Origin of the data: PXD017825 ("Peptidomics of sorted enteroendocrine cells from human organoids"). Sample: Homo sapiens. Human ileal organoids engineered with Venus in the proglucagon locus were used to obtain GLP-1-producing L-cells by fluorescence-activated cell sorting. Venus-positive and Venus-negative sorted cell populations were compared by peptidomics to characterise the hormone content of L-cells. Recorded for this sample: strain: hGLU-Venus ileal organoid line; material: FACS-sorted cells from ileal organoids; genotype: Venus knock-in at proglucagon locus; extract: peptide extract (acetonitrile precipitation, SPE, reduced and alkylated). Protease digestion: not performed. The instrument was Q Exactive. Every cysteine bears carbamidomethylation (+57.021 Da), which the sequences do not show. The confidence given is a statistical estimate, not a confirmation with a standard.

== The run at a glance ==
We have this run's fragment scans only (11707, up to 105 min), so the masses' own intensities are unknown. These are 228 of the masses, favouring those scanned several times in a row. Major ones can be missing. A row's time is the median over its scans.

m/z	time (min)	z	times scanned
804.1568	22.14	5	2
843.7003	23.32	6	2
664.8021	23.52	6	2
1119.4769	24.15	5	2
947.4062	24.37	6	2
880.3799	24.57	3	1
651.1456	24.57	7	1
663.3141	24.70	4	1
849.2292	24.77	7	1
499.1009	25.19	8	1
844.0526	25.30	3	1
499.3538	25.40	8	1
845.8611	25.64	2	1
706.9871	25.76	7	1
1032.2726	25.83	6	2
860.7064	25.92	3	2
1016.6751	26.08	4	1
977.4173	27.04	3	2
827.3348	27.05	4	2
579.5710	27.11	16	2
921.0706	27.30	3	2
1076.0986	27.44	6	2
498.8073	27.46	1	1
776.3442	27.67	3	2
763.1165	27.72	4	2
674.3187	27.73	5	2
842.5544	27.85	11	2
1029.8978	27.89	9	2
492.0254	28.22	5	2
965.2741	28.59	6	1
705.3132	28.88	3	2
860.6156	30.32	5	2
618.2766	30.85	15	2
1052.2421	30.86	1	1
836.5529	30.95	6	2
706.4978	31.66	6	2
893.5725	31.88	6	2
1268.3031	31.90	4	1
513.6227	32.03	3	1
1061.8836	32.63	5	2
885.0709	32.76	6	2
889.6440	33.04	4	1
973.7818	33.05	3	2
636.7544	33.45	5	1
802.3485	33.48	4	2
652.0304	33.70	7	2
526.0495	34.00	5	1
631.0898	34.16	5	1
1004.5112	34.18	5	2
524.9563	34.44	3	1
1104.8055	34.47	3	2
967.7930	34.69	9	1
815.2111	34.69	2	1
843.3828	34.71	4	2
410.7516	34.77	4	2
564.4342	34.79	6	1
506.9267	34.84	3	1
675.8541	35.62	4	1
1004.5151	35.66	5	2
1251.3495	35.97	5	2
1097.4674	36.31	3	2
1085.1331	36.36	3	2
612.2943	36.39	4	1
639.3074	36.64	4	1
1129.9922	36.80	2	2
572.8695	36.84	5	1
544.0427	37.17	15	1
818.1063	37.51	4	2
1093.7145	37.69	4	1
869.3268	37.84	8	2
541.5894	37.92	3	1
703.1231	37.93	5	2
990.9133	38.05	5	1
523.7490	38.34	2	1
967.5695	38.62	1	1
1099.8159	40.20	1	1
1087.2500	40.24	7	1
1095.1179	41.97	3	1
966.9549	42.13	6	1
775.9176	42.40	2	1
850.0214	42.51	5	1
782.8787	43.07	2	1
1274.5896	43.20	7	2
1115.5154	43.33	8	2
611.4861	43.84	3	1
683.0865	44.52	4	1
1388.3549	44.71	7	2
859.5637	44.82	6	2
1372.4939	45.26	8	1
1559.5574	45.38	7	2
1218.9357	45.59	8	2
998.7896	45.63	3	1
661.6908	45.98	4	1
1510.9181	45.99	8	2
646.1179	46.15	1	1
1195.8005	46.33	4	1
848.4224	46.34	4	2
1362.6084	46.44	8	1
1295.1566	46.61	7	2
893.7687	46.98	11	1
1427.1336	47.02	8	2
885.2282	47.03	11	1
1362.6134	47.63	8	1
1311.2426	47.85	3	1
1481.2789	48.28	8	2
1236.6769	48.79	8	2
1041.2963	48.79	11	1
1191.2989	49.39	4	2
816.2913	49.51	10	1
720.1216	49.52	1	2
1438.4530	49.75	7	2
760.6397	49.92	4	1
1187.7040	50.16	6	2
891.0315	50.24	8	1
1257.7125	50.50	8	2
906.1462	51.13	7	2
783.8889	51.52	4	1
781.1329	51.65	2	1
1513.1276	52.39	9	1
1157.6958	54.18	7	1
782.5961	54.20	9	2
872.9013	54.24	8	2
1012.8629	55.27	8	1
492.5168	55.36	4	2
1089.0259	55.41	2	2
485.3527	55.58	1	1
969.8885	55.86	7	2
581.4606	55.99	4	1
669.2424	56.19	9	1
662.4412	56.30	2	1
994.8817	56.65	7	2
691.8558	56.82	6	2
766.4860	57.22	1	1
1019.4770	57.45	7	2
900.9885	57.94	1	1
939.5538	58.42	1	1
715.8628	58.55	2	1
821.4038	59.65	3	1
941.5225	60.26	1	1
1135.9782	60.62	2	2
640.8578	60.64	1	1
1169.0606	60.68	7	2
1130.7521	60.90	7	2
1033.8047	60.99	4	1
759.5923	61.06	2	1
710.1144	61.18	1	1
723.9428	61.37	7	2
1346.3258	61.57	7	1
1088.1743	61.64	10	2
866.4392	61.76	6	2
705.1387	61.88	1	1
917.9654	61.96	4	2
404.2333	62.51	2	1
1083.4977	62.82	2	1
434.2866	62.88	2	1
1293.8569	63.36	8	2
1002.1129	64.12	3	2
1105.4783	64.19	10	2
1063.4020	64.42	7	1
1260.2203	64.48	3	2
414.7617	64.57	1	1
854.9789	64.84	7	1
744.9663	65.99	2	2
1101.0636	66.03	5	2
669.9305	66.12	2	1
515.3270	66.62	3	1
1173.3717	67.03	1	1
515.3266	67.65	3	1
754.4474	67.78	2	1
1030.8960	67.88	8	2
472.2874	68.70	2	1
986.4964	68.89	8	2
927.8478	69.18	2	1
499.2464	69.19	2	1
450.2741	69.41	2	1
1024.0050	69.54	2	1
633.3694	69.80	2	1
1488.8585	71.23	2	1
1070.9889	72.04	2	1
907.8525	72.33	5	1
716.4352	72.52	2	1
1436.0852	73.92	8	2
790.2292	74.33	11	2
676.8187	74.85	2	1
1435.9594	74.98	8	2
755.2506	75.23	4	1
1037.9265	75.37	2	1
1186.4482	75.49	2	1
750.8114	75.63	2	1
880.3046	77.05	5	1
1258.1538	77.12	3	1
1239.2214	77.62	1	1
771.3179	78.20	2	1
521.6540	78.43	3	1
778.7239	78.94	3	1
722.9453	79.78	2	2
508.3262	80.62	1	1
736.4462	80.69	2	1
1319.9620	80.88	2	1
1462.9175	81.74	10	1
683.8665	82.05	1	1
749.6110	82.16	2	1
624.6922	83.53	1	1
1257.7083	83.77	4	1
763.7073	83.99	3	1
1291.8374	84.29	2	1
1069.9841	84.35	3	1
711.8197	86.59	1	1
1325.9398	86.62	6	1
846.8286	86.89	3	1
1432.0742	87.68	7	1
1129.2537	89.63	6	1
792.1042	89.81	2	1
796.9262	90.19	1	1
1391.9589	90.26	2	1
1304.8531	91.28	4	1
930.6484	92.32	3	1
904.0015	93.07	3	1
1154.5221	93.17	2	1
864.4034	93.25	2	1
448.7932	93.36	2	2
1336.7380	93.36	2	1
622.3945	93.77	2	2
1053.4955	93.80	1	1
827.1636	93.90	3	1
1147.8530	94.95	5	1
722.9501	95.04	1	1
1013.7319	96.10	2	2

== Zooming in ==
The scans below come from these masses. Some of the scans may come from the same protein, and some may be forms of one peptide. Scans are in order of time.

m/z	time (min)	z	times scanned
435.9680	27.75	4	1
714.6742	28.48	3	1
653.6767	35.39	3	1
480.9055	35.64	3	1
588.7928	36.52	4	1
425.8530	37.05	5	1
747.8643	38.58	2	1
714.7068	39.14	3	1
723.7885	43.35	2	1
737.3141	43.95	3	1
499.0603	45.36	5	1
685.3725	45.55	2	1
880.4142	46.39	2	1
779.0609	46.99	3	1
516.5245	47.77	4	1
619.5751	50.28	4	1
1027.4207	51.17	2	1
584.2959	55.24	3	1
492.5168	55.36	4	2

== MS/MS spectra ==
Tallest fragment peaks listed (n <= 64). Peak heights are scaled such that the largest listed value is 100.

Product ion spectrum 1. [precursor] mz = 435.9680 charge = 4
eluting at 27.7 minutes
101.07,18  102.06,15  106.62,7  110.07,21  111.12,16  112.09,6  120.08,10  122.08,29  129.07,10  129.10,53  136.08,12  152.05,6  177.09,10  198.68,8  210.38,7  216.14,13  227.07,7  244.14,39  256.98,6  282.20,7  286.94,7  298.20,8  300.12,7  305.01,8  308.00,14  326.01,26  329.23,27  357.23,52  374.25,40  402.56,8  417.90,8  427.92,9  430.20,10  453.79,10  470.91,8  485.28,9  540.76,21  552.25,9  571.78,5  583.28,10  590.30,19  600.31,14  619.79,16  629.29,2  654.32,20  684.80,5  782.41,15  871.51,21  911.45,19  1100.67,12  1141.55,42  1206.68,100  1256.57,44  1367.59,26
Top hit: RSLQDTEEKSRSFSA, probability 99%
Peak annotations: 101.07 -> Imm-Q, 102.06 -> Imm-E, 112.09 -> Imm-R-NH3, 120.08 -> Imm-F, 177.09 -> y2, 216.14 -> a2, 244.14 -> b2, 329.23 -> a3, 357.23 -> b3, 485.28 -> b4, 583.28 -> b5-NH3, 600.31 -> b5, 619.79 -> y11-H2O 2+, 654.32 -> y6, 782.41 -> y7, 911.45 -> y8, 1141.55 -> y10, 1256.57 -> y11, 1367.59 -> y12-NH3

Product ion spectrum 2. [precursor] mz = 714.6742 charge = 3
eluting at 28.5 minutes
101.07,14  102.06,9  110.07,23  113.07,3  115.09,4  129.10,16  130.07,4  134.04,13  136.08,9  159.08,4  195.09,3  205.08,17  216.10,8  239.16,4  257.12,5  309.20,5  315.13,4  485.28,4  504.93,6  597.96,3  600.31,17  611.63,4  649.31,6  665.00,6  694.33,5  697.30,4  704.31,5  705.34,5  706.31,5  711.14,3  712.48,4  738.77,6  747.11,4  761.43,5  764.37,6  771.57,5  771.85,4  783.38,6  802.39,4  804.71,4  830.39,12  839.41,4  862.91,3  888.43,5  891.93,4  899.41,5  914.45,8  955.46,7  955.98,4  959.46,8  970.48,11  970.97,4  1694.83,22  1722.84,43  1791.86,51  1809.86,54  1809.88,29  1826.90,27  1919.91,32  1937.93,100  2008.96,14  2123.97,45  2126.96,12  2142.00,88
Top hit: RSLQDTEEKSRSFSASQAD, probability 90%
Peak annotations: 101.07 -> Imm-Q, 102.06 -> Imm-E, 134.04 -> y1, 159.08 -> int. SA, 205.08 -> y2, 216.10 -> int. SQ, 315.13 -> y3-H2O, 485.28 -> b4, 600.31 -> b5, 771.85 -> y14 2+, 1694.83 -> a15, 1722.84 -> b15, 1791.86 -> b16-H2O, 1809.86 -> b16, 1919.91 -> b17-H2O, 1937.93 -> b17, 2008.96 -> b18, 2142.00 -> p

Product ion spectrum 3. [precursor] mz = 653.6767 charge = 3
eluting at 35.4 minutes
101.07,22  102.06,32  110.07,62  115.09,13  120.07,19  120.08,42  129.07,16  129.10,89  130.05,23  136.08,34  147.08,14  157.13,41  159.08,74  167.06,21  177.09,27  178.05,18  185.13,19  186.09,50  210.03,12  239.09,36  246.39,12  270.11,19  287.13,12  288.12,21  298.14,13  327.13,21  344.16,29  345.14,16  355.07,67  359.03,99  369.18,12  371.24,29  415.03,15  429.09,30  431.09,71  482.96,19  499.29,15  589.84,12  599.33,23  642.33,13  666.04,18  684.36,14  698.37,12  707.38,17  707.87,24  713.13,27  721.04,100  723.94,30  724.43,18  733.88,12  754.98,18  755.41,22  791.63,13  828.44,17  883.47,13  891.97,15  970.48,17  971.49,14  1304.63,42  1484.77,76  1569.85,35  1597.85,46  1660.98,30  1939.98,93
Top hit: AIGKEAGGAAGSKVSEALGQGT, probability 99%
Peak annotations: 101.07 -> Imm-Q, 102.06 -> y1-H2O, 120.07 -> y1, 157.13 -> a2, 159.08 -> y2-H2O, 177.09 -> y2, 185.13 -> b2, 186.09 -> int. AGG, 287.13 -> y3-H2O, 288.12 -> y3-NH3, 344.16 -> y4-H2O, 345.14 -> y4-NH3, 499.29 -> b5, 599.33 -> b14 2+, 698.37 -> b16-H2O 2+, 707.38 -> b16 2+, 733.88 -> b17-H2O 2+, 755.41 -> b9, 883.47 -> b11, 891.97 -> b20 2+, 1484.77 -> b17, 1569.85 -> a18, 1597.85 -> b18

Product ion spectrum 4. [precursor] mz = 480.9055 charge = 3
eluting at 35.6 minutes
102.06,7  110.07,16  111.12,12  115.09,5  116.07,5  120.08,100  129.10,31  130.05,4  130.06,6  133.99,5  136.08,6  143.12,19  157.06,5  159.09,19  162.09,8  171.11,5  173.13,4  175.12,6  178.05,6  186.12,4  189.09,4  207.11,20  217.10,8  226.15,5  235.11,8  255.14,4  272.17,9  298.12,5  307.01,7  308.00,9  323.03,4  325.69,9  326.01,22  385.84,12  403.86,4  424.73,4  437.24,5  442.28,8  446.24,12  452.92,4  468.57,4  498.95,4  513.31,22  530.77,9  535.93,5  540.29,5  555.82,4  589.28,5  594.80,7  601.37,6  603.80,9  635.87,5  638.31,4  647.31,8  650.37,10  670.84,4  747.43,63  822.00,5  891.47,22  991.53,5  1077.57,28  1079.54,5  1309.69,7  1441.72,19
Top hit: FSEWGSPHAAVPR, probability 99%
Peak annotations: 102.06 -> Imm-E, 110.07 -> Imm-H, 120.08 -> Imm-F, 143.12 -> int. AV-CO, 159.09 -> Imm-W, 171.11 -> int. AV, 175.12 -> y1, 186.12 -> y3 2+, 207.11 -> a2, 217.10 -> b2-H2O, 235.11 -> b2, 255.14 -> y2-NH3, 272.17 -> y2, 325.69 -> y6 2+, 437.24 -> y9-H2O 2+, 442.28 -> y4, 446.24 -> y9 2+, 513.31 -> y5, 530.77 -> y10-NH3 2+, 594.80 -> y11-H2O 2+, 603.80 -> y11 2+, 638.31 -> y12-H2O 2+, 647.31 -> y12 2+, 650.37 -> y6, 747.43 -> y7, 891.47 -> y9, 1077.57 -> y10

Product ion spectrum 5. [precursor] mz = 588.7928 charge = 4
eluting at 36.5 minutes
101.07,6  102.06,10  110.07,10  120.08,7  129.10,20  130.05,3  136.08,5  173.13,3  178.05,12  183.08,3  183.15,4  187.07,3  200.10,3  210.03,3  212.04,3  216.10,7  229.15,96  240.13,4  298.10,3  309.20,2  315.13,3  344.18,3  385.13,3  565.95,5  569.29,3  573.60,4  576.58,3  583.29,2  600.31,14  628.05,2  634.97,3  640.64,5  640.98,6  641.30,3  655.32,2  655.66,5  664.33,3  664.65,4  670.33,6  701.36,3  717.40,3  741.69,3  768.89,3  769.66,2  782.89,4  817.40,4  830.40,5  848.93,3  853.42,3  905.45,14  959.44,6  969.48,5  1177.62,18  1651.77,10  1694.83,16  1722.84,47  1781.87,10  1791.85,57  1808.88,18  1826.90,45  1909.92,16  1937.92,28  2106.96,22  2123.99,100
Relative to scan 2, this peptide measures about 210.14 Da heavier. Shared peaks include that scan's b5, b15 and b17. Moved by the same mass: that scan's y1 to 344.18 (y3 here).
Top hit: RSLQDTEEKSRSFSASQADPL, probability 99%
Peak annotations: 101.07 -> Imm-Q, 102.06 -> Imm-E, 120.08 -> Imm-F, 187.07 -> int. AD, 200.10 -> int. QA, 216.10 -> int. SQ, 229.15 -> y2, 315.13 -> int. QAD, 344.18 -> y3, 583.29 -> b5-NH3, 600.31 -> b5, 670.33 -> b18 3+, 701.36 -> b6, 782.89 -> b13 2+, 817.40 -> b14-H2O 2+, 830.40 -> b7, 905.45 -> b16 2+, 959.44 -> b8, 969.48 -> b17 2+, 1722.84 -> b15, 1791.85 -> b16-H2O, 1937.92 -> b17, 2106.96 -> b19-NH3, 2123.99 -> b19

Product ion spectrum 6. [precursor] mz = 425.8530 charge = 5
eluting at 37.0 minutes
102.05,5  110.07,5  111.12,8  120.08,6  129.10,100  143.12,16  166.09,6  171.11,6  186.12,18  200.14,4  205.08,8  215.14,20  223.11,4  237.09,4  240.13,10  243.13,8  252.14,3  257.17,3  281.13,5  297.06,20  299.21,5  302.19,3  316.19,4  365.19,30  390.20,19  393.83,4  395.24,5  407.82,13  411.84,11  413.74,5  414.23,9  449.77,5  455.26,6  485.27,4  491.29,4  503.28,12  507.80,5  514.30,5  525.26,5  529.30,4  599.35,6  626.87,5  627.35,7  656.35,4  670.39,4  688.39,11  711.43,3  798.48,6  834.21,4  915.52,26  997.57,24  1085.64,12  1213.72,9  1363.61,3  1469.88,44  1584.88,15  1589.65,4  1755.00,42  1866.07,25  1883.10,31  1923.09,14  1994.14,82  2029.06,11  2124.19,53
Top hit: LEKGLDGAKKAVGGLGKLGKDA, probability 99%
Peak annotations: 102.05 -> Imm-E, 143.12 -> int. GL-CO, 171.11 -> int. GL, 186.12 -> int. KG, 200.14 -> int. AK, 205.08 -> y2, 215.14 -> a2, 243.13 -> b2, 252.14 -> y5 2+, 299.21 -> int. KGL, 316.19 -> y6 2+, 390.20 -> y4, 414.23 -> int. KGLD, 485.27 -> y5-H2O, 503.28 -> y5, 507.80 -> y11 2+, 656.35 -> b6, 670.39 -> y7-H2O, 688.39 -> y7, 915.52 -> y10, 1085.64 -> y12, 1213.72 -> y13, 1469.88 -> y16, 1584.88 -> y17, 1755.00 -> y19, 1866.07 -> y20-NH3, 1883.10 -> y20, 1994.14 -> y21-H2O

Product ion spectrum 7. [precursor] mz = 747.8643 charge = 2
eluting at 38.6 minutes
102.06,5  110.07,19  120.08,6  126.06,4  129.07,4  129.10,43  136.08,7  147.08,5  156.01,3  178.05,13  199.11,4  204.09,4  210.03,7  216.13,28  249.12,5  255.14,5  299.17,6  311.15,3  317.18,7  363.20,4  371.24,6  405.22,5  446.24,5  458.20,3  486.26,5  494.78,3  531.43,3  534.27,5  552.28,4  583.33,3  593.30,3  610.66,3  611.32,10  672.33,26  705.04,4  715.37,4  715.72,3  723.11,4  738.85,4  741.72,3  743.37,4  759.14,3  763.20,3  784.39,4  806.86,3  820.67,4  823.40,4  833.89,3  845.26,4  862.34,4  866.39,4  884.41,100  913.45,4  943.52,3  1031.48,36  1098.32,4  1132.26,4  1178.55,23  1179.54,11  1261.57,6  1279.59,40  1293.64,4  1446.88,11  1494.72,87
Top hit: SKTFFPDGEDRPV, probability 99%
Peak annotations: 102.06 -> Imm-E, 120.08 -> Imm-F, 199.11 -> b2-NH3, 216.13 -> b2, 249.12 -> int. TF, 299.17 -> b3-H2O, 317.18 -> b3, 371.24 -> y3, 446.24 -> b4-H2O, 458.20 -> int. GEDR, 486.26 -> y4, 583.33 -> a5, 593.30 -> b5-H2O, 611.32 -> b5, 672.33 -> y6, 738.85 -> p-H2O 2+, 823.40 -> b7, 866.39 -> y8-H2O, 884.41 -> y8, 1031.48 -> y9, 1178.55 -> y10, 1261.57 -> y11-H2O, 1279.59 -> y11, 1494.72 -> p

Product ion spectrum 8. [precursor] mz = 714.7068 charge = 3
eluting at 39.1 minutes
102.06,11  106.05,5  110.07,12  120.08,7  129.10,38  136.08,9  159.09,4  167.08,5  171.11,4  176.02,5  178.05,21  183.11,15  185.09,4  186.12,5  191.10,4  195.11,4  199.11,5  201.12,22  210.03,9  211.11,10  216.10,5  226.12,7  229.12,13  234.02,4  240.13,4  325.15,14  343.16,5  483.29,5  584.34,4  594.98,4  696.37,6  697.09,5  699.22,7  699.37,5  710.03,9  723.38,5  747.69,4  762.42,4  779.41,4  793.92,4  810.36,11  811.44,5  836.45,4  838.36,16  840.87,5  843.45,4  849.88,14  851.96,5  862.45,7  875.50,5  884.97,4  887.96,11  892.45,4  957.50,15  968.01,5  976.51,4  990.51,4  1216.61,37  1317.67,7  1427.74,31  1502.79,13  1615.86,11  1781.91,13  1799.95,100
Top hit: EVNPSLGKTPEEVTRTVNTA, probability 99%
Peak annotations: 102.06 -> a1, 167.08 -> int. PS-H2O, 171.11 -> int. LG, 185.09 -> int. PS, 186.12 -> int. GK, 191.10 -> y2, 199.11 -> int. TP, 201.12 -> a2, 211.11 -> b2-H2O, 216.10 -> int. NT, 229.12 -> b2, 325.15 -> b3-H2O, 343.16 -> b3, 483.29 -> int. PSLGK, 584.34 -> int. PSLGKT, 723.38 -> y13 2+, 762.42 -> y7, 843.45 -> y16-NH3 2+, 851.96 -> y16 2+, 957.50 -> y18 2+, 976.51 -> b18 2+, 990.51 -> y9, 1216.61 -> y11, 1317.67 -> y12, 1427.74 -> y13-H2O, 1502.79 -> y14, 1615.86 -> y15, 1781.91 -> y17-H2O, 1799.95 -> y17

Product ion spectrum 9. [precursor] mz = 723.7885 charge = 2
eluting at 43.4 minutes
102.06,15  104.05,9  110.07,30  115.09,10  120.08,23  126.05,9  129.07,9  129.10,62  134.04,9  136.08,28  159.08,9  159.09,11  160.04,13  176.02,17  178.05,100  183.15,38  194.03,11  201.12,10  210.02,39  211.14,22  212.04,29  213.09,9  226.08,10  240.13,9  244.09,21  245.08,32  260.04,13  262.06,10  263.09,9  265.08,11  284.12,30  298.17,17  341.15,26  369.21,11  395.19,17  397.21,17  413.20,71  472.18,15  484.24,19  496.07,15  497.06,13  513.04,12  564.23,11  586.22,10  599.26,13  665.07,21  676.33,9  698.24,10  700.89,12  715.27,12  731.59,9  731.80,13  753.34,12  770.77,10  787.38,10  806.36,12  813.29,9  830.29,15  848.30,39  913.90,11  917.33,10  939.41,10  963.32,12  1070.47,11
Top hit: ADPLSDPDQMNED, probability 99%
Peak annotations: 102.06 -> Imm-E, 104.05 -> Imm-M, 134.04 -> y1, 159.08 -> a2, 245.08 -> y2-H2O, 263.09 -> y2, 284.12 -> b3, 298.17 -> int. PLS, 341.15 -> int. PDQ, 369.21 -> a4, 397.21 -> b4, 413.20 -> int. DPLS, 472.18 -> int. PDQM, 484.24 -> b5, 586.22 -> int. PDQMN, 599.26 -> b6, 715.27 -> p-NH3 2+, 830.29 -> y7-H2O, 848.30 -> y7, 939.41 -> b9, 963.32 -> y8

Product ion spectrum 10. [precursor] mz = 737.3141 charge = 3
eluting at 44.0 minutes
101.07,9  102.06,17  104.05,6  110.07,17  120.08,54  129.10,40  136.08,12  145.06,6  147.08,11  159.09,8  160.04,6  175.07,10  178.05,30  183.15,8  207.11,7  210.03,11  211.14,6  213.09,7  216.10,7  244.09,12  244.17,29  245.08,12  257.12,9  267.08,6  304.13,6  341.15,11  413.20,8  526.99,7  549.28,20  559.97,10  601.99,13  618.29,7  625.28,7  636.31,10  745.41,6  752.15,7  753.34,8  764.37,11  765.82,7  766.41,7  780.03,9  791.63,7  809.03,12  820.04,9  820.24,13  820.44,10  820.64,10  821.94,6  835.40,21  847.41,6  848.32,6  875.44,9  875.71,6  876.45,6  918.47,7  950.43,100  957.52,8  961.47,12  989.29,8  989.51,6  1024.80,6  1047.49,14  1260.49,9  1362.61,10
Relative to scan 9, the neutral mass is about 763.36 Da heavier. The peaks in common include that scan's y7. Shifted by that mass: that scan's b3 to 1047.49 (b10 here), b6 to 1362.61 (b13 here).
Top hit: RSFSASQADPLSDPDQMNED, probability 90%
Peak annotations: 101.07 -> Imm-Q, 102.06 -> Imm-E, 104.05 -> Imm-M, 120.08 -> Imm-F, 245.08 -> y2-H2O, 341.15 -> int. PDQ, 413.20 -> int. DPLS, 549.28 -> b5, 618.29 -> b6-H2O, 625.28 -> int. PLSDPD, 636.31 -> b6, 764.37 -> b7, 835.40 -> b8, 848.32 -> y7, 950.43 -> b9, 1047.49 -> b10, 1260.49 -> y11, 1362.61 -> b13

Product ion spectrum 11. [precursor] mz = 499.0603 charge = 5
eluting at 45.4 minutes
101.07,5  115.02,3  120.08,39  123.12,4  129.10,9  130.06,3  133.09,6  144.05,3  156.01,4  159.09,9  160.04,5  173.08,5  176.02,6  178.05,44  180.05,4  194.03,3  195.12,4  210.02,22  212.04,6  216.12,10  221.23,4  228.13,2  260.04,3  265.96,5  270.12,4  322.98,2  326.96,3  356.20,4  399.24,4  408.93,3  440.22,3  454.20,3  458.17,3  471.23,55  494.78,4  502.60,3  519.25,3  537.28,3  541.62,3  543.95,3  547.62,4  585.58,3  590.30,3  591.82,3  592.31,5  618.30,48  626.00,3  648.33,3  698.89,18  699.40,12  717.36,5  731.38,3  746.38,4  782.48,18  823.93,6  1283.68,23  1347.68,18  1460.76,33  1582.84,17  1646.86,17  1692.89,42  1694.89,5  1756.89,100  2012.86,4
Top hit: RAQDFVQWLM(+15.99)NTKRNRNNIA, probability 90%
Peak annotations: 101.07 -> Imm-Q, 120.08 -> Imm-F, 159.09 -> Imm-W, 228.13 -> int. VQ, 356.20 -> b3, 399.24 -> int. KRN, 454.20 -> b4-NH3, 471.23 -> b4, 590.30 -> a5, 591.82 -> y10-H2O 2+, 592.31 -> y14 3+, 618.30 -> b5, 717.36 -> b6, 823.93 -> y13 2+, 1347.68 -> y11, 1460.76 -> y12, 1582.84 -> y13-CH4SO, 1646.86 -> y13, 1756.89 -> y14-H2O

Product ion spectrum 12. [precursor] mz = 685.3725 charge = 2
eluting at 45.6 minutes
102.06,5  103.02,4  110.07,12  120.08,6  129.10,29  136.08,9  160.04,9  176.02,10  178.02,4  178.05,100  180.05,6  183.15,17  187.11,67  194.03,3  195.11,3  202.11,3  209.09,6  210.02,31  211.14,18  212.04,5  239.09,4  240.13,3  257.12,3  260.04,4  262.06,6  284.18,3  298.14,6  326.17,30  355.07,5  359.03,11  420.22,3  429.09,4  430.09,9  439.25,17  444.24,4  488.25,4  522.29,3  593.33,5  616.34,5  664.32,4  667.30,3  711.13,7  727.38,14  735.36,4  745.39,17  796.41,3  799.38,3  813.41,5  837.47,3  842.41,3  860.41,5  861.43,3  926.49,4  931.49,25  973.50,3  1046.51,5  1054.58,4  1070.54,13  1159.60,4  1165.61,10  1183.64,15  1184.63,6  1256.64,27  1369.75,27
Top hit: IPLDPVAGYKEPA, probability 99%
Peak annotations: 102.06 -> Imm-E, 136.08 -> Imm-Y, 183.15 -> a2, 187.11 -> y2, 211.14 -> b2, 298.14 -> y3-H2O, 326.17 -> int. PLD, 420.22 -> int. AGYK, 439.25 -> b4, 444.24 -> y4, 488.25 -> int. PVAGY, 522.29 -> int. PLDPV, 593.33 -> int. PLDPVA, 616.34 -> int. PVAGYK, 664.32 -> y6, 735.36 -> y7, 926.49 -> b9, 931.49 -> y9, 1046.51 -> y10, 1054.58 -> b10, 1159.60 -> y11, 1165.61 -> b11-H2O, 1183.64 -> b11, 1256.64 -> y12

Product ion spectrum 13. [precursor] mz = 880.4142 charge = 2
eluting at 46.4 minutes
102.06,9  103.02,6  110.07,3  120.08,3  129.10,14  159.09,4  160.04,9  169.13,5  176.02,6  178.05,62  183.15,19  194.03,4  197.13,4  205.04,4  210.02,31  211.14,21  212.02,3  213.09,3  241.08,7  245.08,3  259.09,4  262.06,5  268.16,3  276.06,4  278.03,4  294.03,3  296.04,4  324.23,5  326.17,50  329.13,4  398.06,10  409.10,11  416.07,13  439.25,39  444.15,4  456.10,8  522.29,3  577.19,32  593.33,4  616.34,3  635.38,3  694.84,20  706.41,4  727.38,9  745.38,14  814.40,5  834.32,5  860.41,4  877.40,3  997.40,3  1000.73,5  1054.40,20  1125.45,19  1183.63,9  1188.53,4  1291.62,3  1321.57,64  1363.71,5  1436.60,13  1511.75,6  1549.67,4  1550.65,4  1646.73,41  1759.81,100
Against scan 12, this peptide measures about 390.08 Da heavier. Recurring here: scan 12's b2, b4 and b11. Moved by the same mass: that scan's y2 to 577.19 (y5 here), y7 to 1125.45 (y10 here), y9 to 1321.57 (y12 here), y10 to 1436.60 (y13 here), y11 to 1549.67 (y14 here).
Top hit: IPLDPVAGYKEPACDD, probability 99%
Peak annotations: 102.06 -> Imm-E, 183.15 -> a2, 211.14 -> b2, 268.16 -> int. PVA, 324.23 -> b3, 326.17 -> int. PLD, 329.13 -> int. PAC, 409.10 -> y3, 439.25 -> b4, 444.15 -> int. PACD, 522.29 -> int. PLDPV, 577.19 -> y5, 593.33 -> int. PLDPVA, 616.34 -> int. PVAGYK, 635.38 -> b6, 706.41 -> b7, 997.40 -> y8, 1125.45 -> y10, 1183.63 -> b11, 1321.57 -> y12, 1436.60 -> y13, 1511.75 -> b14, 1549.67 -> y14, 1646.73 -> y15, 1759.81 -> p

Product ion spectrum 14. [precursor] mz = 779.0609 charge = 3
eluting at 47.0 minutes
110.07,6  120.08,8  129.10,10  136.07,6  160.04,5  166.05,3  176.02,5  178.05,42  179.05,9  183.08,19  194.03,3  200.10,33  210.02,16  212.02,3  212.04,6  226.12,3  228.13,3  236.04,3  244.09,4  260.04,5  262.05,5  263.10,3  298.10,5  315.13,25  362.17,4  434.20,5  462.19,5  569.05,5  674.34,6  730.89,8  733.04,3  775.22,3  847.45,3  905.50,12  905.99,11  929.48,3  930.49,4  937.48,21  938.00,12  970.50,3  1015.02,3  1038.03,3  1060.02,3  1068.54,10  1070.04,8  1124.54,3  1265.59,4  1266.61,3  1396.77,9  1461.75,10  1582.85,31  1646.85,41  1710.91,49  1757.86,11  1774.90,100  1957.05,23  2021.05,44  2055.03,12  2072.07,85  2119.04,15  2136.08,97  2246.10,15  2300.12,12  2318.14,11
Against scan 11, the neutral mass is about 156.10 Da lighter. Shared peaks include that scan's y13. Shifted by that mass: that scan's b3 to 200.10 (b2 here), b4 to 315.13 (b3 here), b5 to 462.19 (b4 here).
Top hit: AQDFVQWLM(+15.99)NTKRNRNNIA, probability 90%
Peak annotations: 120.08 -> Imm-F, 183.08 -> b2-NH3, 200.10 -> b2, 228.13 -> int. VQ, 244.09 -> int. QD, 263.10 -> int. DF, 298.10 -> b3-NH3, 315.13 -> b3, 362.17 -> int. DFV, 434.20 -> a4, 462.19 -> b4, 674.34 -> y11 2+, 730.89 -> y12 2+, 937.48 -> y15 2+, 970.50 -> b8-H2O, 1060.02 -> y17-NH3 2+, 1068.54 -> y17 2+, 1396.77 -> y12-CH4SO, 1582.85 -> y13-CH4SO, 1646.85 -> y13, 1710.91 -> y14-CH4SO, 1757.86 -> y14-NH3, 1774.90 -> y14, 1957.05 -> y16-CH4SO, 2021.05 -> y16, 2072.07 -> y17-CH4SO, 2119.04 -> y17-NH3, 2136.08 -> y17, 2246.10 -> b18

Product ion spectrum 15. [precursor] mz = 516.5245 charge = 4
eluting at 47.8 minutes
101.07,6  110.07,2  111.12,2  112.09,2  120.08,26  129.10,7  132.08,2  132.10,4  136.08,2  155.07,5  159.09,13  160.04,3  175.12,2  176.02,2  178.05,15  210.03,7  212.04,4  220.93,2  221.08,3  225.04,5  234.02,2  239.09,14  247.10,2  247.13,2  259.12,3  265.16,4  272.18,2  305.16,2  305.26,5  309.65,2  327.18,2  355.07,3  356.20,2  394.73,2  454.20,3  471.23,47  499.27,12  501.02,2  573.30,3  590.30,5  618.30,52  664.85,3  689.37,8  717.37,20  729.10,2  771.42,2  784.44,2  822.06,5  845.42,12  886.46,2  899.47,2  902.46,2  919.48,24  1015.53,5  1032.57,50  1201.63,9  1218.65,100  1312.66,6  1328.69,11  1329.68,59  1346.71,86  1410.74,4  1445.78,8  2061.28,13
Against scan 11, this peptide measures about 428.20 Da lighter. The peaks in common include scan 11's b3, b4, b5 and b6. Moved by the same mass: that scan's y11 to 919.48 (y7 here), y12 to 1032.57 (y8 here), y13 to 1218.65 (y9 here).
Top hit: RAQDFVQWLMNTKRNR, probability 99%
Peak annotations: 101.07 -> Imm-Q, 112.09 -> Imm-R-NH3, 120.08 -> Imm-F, 159.09 -> Imm-W, 175.12 -> y1, 309.65 -> b5 2+, 356.20 -> b3, 394.73 -> y6 2+, 454.20 -> b4-NH3, 471.23 -> b4, 590.30 -> a5, 618.30 -> b5, 664.85 -> y10-H2O 2+, 689.37 -> a6, 717.37 -> b6, 771.42 -> y6-NH3, 845.42 -> b7, 902.46 -> y7-NH3, 919.48 -> y7, 1032.57 -> y8, 1201.63 -> y9-NH3, 1218.65 -> y9, 1329.68 -> y10-NH3, 1346.71 -> y10, 1445.78 -> y11

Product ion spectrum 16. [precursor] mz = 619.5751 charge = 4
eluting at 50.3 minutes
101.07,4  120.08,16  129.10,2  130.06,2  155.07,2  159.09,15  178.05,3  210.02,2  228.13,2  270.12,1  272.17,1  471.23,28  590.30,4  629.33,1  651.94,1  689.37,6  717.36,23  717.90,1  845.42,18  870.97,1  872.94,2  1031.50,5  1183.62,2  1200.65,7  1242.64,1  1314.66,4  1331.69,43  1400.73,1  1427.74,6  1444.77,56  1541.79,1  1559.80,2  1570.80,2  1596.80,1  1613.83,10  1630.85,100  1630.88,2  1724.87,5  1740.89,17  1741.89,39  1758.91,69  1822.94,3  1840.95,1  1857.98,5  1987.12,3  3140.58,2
Compared with scan 11, the neutral mass is about 15.99 Da lighter. Shared peaks include that scan's b4 and b6. Moved by the same mass: that scan's y11 to 1331.69, y12 to 1444.77, y13 to 1630.85.
Top hit: RAQDFVQWLMNTKRNRNNIA, probability 90%
Peak annotations: 120.08 -> Imm-F, 159.09 -> Imm-W, 228.13 -> int. VQ, 471.23 -> b4, 689.37 -> a6, 717.36 -> b6, 845.42 -> b7, 1031.50 -> b8, 1183.62 -> y10-NH3, 1200.65 -> y10, 1314.66 -> y11-NH3, 1331.69 -> y11, 1427.74 -> y12-NH3, 1444.77 -> y12, 1613.83 -> y13-NH3, 1630.85 -> y13, 1740.89 -> y14-H2O, 1741.89 -> y14-NH3, 1758.91 -> y14, 1840.95 -> y15-NH3, 1857.98 -> y15

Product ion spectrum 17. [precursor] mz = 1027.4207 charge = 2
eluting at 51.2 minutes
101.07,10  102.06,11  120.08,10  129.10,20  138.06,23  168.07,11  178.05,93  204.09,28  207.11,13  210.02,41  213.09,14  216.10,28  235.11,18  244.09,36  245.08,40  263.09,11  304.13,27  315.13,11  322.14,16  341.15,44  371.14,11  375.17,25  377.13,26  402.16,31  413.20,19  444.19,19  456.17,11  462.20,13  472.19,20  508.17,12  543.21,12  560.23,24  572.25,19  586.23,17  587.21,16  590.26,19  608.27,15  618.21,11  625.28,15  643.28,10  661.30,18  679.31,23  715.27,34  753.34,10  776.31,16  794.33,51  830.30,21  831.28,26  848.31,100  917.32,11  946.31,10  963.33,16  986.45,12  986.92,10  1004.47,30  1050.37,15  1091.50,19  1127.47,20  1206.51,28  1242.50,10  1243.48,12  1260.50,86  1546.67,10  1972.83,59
Compared with scan 10, this peptide measures about 156.09 Da lighter. The peaks in common include that scan's y7 and y11. Moved by the same mass: that scan's b7 to 608.27 (b6 here), b8 to 679.31 (b7 here), b9 to 794.33 (b8 here), b13 to 1206.51 (b12 here).
Top hit: SFSASQADPLSDPDQMNED, probability 99%
Peak annotations: 101.07 -> Imm-Q, 102.06 -> Imm-E, 120.08 -> Imm-F, 207.11 -> a2, 213.09 -> int. DP, 216.10 -> int. SQ, 235.11 -> b2, 244.09 -> int. DQ, 245.08 -> y2-H2O, 263.09 -> y2, 304.13 -> b3-H2O, 315.13 -> int. QAD, 322.14 -> b3, 341.15 -> int. PDQ, 375.17 -> b4-H2O, 377.13 -> y3, 402.16 -> int. SQAD, 413.20 -> int. DPLS, 456.17 -> int. DPDQ, 462.20 -> b5-H2O, 472.19 -> int. PDQM, 508.17 -> y4, 586.23 -> int. PDQMN, 590.26 -> b6-H2O, 608.27 -> b6, 618.21 -> y5-H2O, 625.28 -> int. PLSDPD, 661.30 -> b7-H2O, 679.31 -> b7, 715.27 -> int. PDQMNE, 776.31 -> b8-H2O, 794.33 -> b8, 830.30 -> y7-H2O, 831.28 -> y7-NH3, 848.31 -> y7, 946.31 -> y8-NH3, 963.33 -> y8, 986.45 -> b10-H2O, 1004.47 -> b10, 1050.37 -> y9, 1091.50 -> b11, 1206.51 -> b12, 1242.50 -> y11-H2O, 1243.48 -> y11-NH3, 1260.50 -> y11, 1546.67 -> b15

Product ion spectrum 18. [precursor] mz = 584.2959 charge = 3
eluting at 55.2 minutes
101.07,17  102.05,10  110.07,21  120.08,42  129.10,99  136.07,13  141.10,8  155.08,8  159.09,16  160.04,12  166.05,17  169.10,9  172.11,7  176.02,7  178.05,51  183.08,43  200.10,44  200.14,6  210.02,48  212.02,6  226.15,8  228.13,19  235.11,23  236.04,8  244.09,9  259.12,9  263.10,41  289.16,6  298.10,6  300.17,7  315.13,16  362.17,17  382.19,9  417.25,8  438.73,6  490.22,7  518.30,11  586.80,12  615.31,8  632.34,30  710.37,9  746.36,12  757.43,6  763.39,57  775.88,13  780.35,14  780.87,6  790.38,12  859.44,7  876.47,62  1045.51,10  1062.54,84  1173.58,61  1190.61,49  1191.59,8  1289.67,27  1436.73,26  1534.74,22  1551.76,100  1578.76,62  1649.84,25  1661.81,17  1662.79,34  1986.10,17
Compared with scan 14, the neutral mass is about 584.29 Da lighter. Recurring here: that scan's b2 and b3. Moved by the same mass, divided by the ion's charge: that scan's y11 2+ to 382.19 (y6 2+ here), y12 2+ to 438.73 (y7 2+ here), y13 to 1062.54 (y8 here), y14 to 1190.61 (y9 here), y16 to 1436.73 (y11 here).
Top hit: AQDFVQWLMNTKRN, probability 99%
Peak annotations: 101.07 -> Imm-Q, 120.08 -> Imm-F, 159.09 -> Imm-W, 172.11 -> a2, 183.08 -> b2-NH3, 200.10 -> b2, 200.14 -> int. VQ-CO, 228.13 -> int. VQ, 235.11 -> int. DF-CO, 244.09 -> int. QD, 263.10 -> int. DF, 289.16 -> y2, 298.10 -> b3-NH3, 300.17 -> int. WL, 315.13 -> b3, 362.17 -> int. DFV, 382.19 -> y6 2+, 417.25 -> y3, 438.73 -> y7 2+, 490.22 -> int. QDFV, 518.30 -> y4, 586.80 -> y9-H2O 2+, 615.31 -> y5-NH3, 632.34 -> y5, 710.37 -> y11-NH3 2+, 746.36 -> y6-NH3, 763.39 -> y6, 859.44 -> y7-NH3, 876.47 -> y7, 1045.51 -> y8-NH3, 1062.54 -> y8, 1173.58 -> y9-NH3, 1190.61 -> y9, 1289.67 -> y10, 1436.73 -> y11, 1534.74 -> y12-NH3, 1551.76 -> y12, 1661.81 -> y13-H2O, 1662.79 -> y13-NH3

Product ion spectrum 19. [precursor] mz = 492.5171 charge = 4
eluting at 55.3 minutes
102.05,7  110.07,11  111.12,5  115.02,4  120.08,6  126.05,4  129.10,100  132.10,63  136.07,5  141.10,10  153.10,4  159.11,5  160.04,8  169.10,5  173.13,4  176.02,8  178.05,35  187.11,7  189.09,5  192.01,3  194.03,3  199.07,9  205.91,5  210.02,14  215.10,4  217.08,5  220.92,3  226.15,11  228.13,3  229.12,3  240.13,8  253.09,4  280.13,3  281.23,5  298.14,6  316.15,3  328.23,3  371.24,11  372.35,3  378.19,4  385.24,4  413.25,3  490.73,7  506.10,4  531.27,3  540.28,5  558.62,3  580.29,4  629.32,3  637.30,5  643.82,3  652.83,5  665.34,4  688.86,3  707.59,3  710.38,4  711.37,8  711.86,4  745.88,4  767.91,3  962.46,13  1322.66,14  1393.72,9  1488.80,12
Top hit: ESVGKGAVHDVKDVLDSVL, probability 99%
Peak annotations: 102.05 -> a1, 110.07 -> Imm-H, 132.10 -> y1, 189.09 -> a2, 199.07 -> b2-H2O, 217.08 -> b2, 228.13 -> int. GAV, 298.14 -> b3-H2O, 316.15 -> b3, 490.73 -> b10 2+, 531.27 -> b11-H2O 2+, 540.28 -> b11 2+, 629.32 -> b7, 652.83 -> b13-H2O 2+, 710.38 -> b8-H2O, 711.37 -> b14 2+, 767.91 -> b15 2+, 962.46 -> b10-H2O, 1322.66 -> b13

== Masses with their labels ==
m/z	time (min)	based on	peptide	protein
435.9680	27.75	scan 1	RSLQDTEEKSRSFSA	GCG
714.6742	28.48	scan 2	RSLQDTEEKSRSFSASQAD	GCG
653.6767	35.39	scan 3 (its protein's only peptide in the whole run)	AIGKEAGGAAGSKVSEALGQGT	DMKN (rests on one peptide)
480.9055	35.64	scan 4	FSEWGSPHAAVPR	PPY
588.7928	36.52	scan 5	RSLQDTEEKSRSFSASQADPL	GCG
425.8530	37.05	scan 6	LEKGLDGAKKAVGGLGKLGKDA	DCD, a contaminant
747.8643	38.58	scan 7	SKTFFPDGEDRPV	PYY
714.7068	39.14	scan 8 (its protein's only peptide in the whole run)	EVNPSLGKTPEEVTRTVNTA	ARG1 (rests on one peptide)
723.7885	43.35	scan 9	ADPLSDPDQMNED	GCG
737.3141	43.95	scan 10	RSFSASQADPLSDPDQMNED	GCG
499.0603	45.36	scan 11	RAQDFVQWLM(+15.99)NTKRNRNNIA	GCG
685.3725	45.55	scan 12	IPLDPVAGYKEPA	AHSG of Bos taurus, a contaminant
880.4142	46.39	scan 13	IPLDPVAGYKEPACDD	AHSG of Bos taurus, a contaminant
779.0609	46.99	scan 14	AQDFVQWLM(+15.99)NTKRNRNNIA	GCG
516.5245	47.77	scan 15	RAQDFVQWLMNTKRNR	GCG
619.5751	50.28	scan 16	RAQDFVQWLMNTKRNRNNIA	GCG
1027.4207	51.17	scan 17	SFSASQADPLSDPDQMNED	GCG
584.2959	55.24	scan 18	AQDFVQWLMNTKRN	GCG
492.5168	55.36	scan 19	ESVGKGAVHDVKDVLDSVL	DCD, a contaminant

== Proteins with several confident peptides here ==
- Scans 1, 2, 5, 9, 10, 11, 14, 15, 16, 17 and 18: 10 peptides of Pro-glucagon (GCG, P01275). These scans cover residues 21-50 and 70-89 of its 180 residues.
- Scans 6 and 19: 2 peptides of Dermcidin (DCD, P81605), a common contaminant. These scans cover residues 66-87 and 92-110 of its 110 residues.
- Scans 12 and 13: 2 peptides of Alpha-2-HS-glycoprotein (AHSG, P12763, Bos taurus), a common contaminant. These scans cover residues 19-34 of its 359 residues.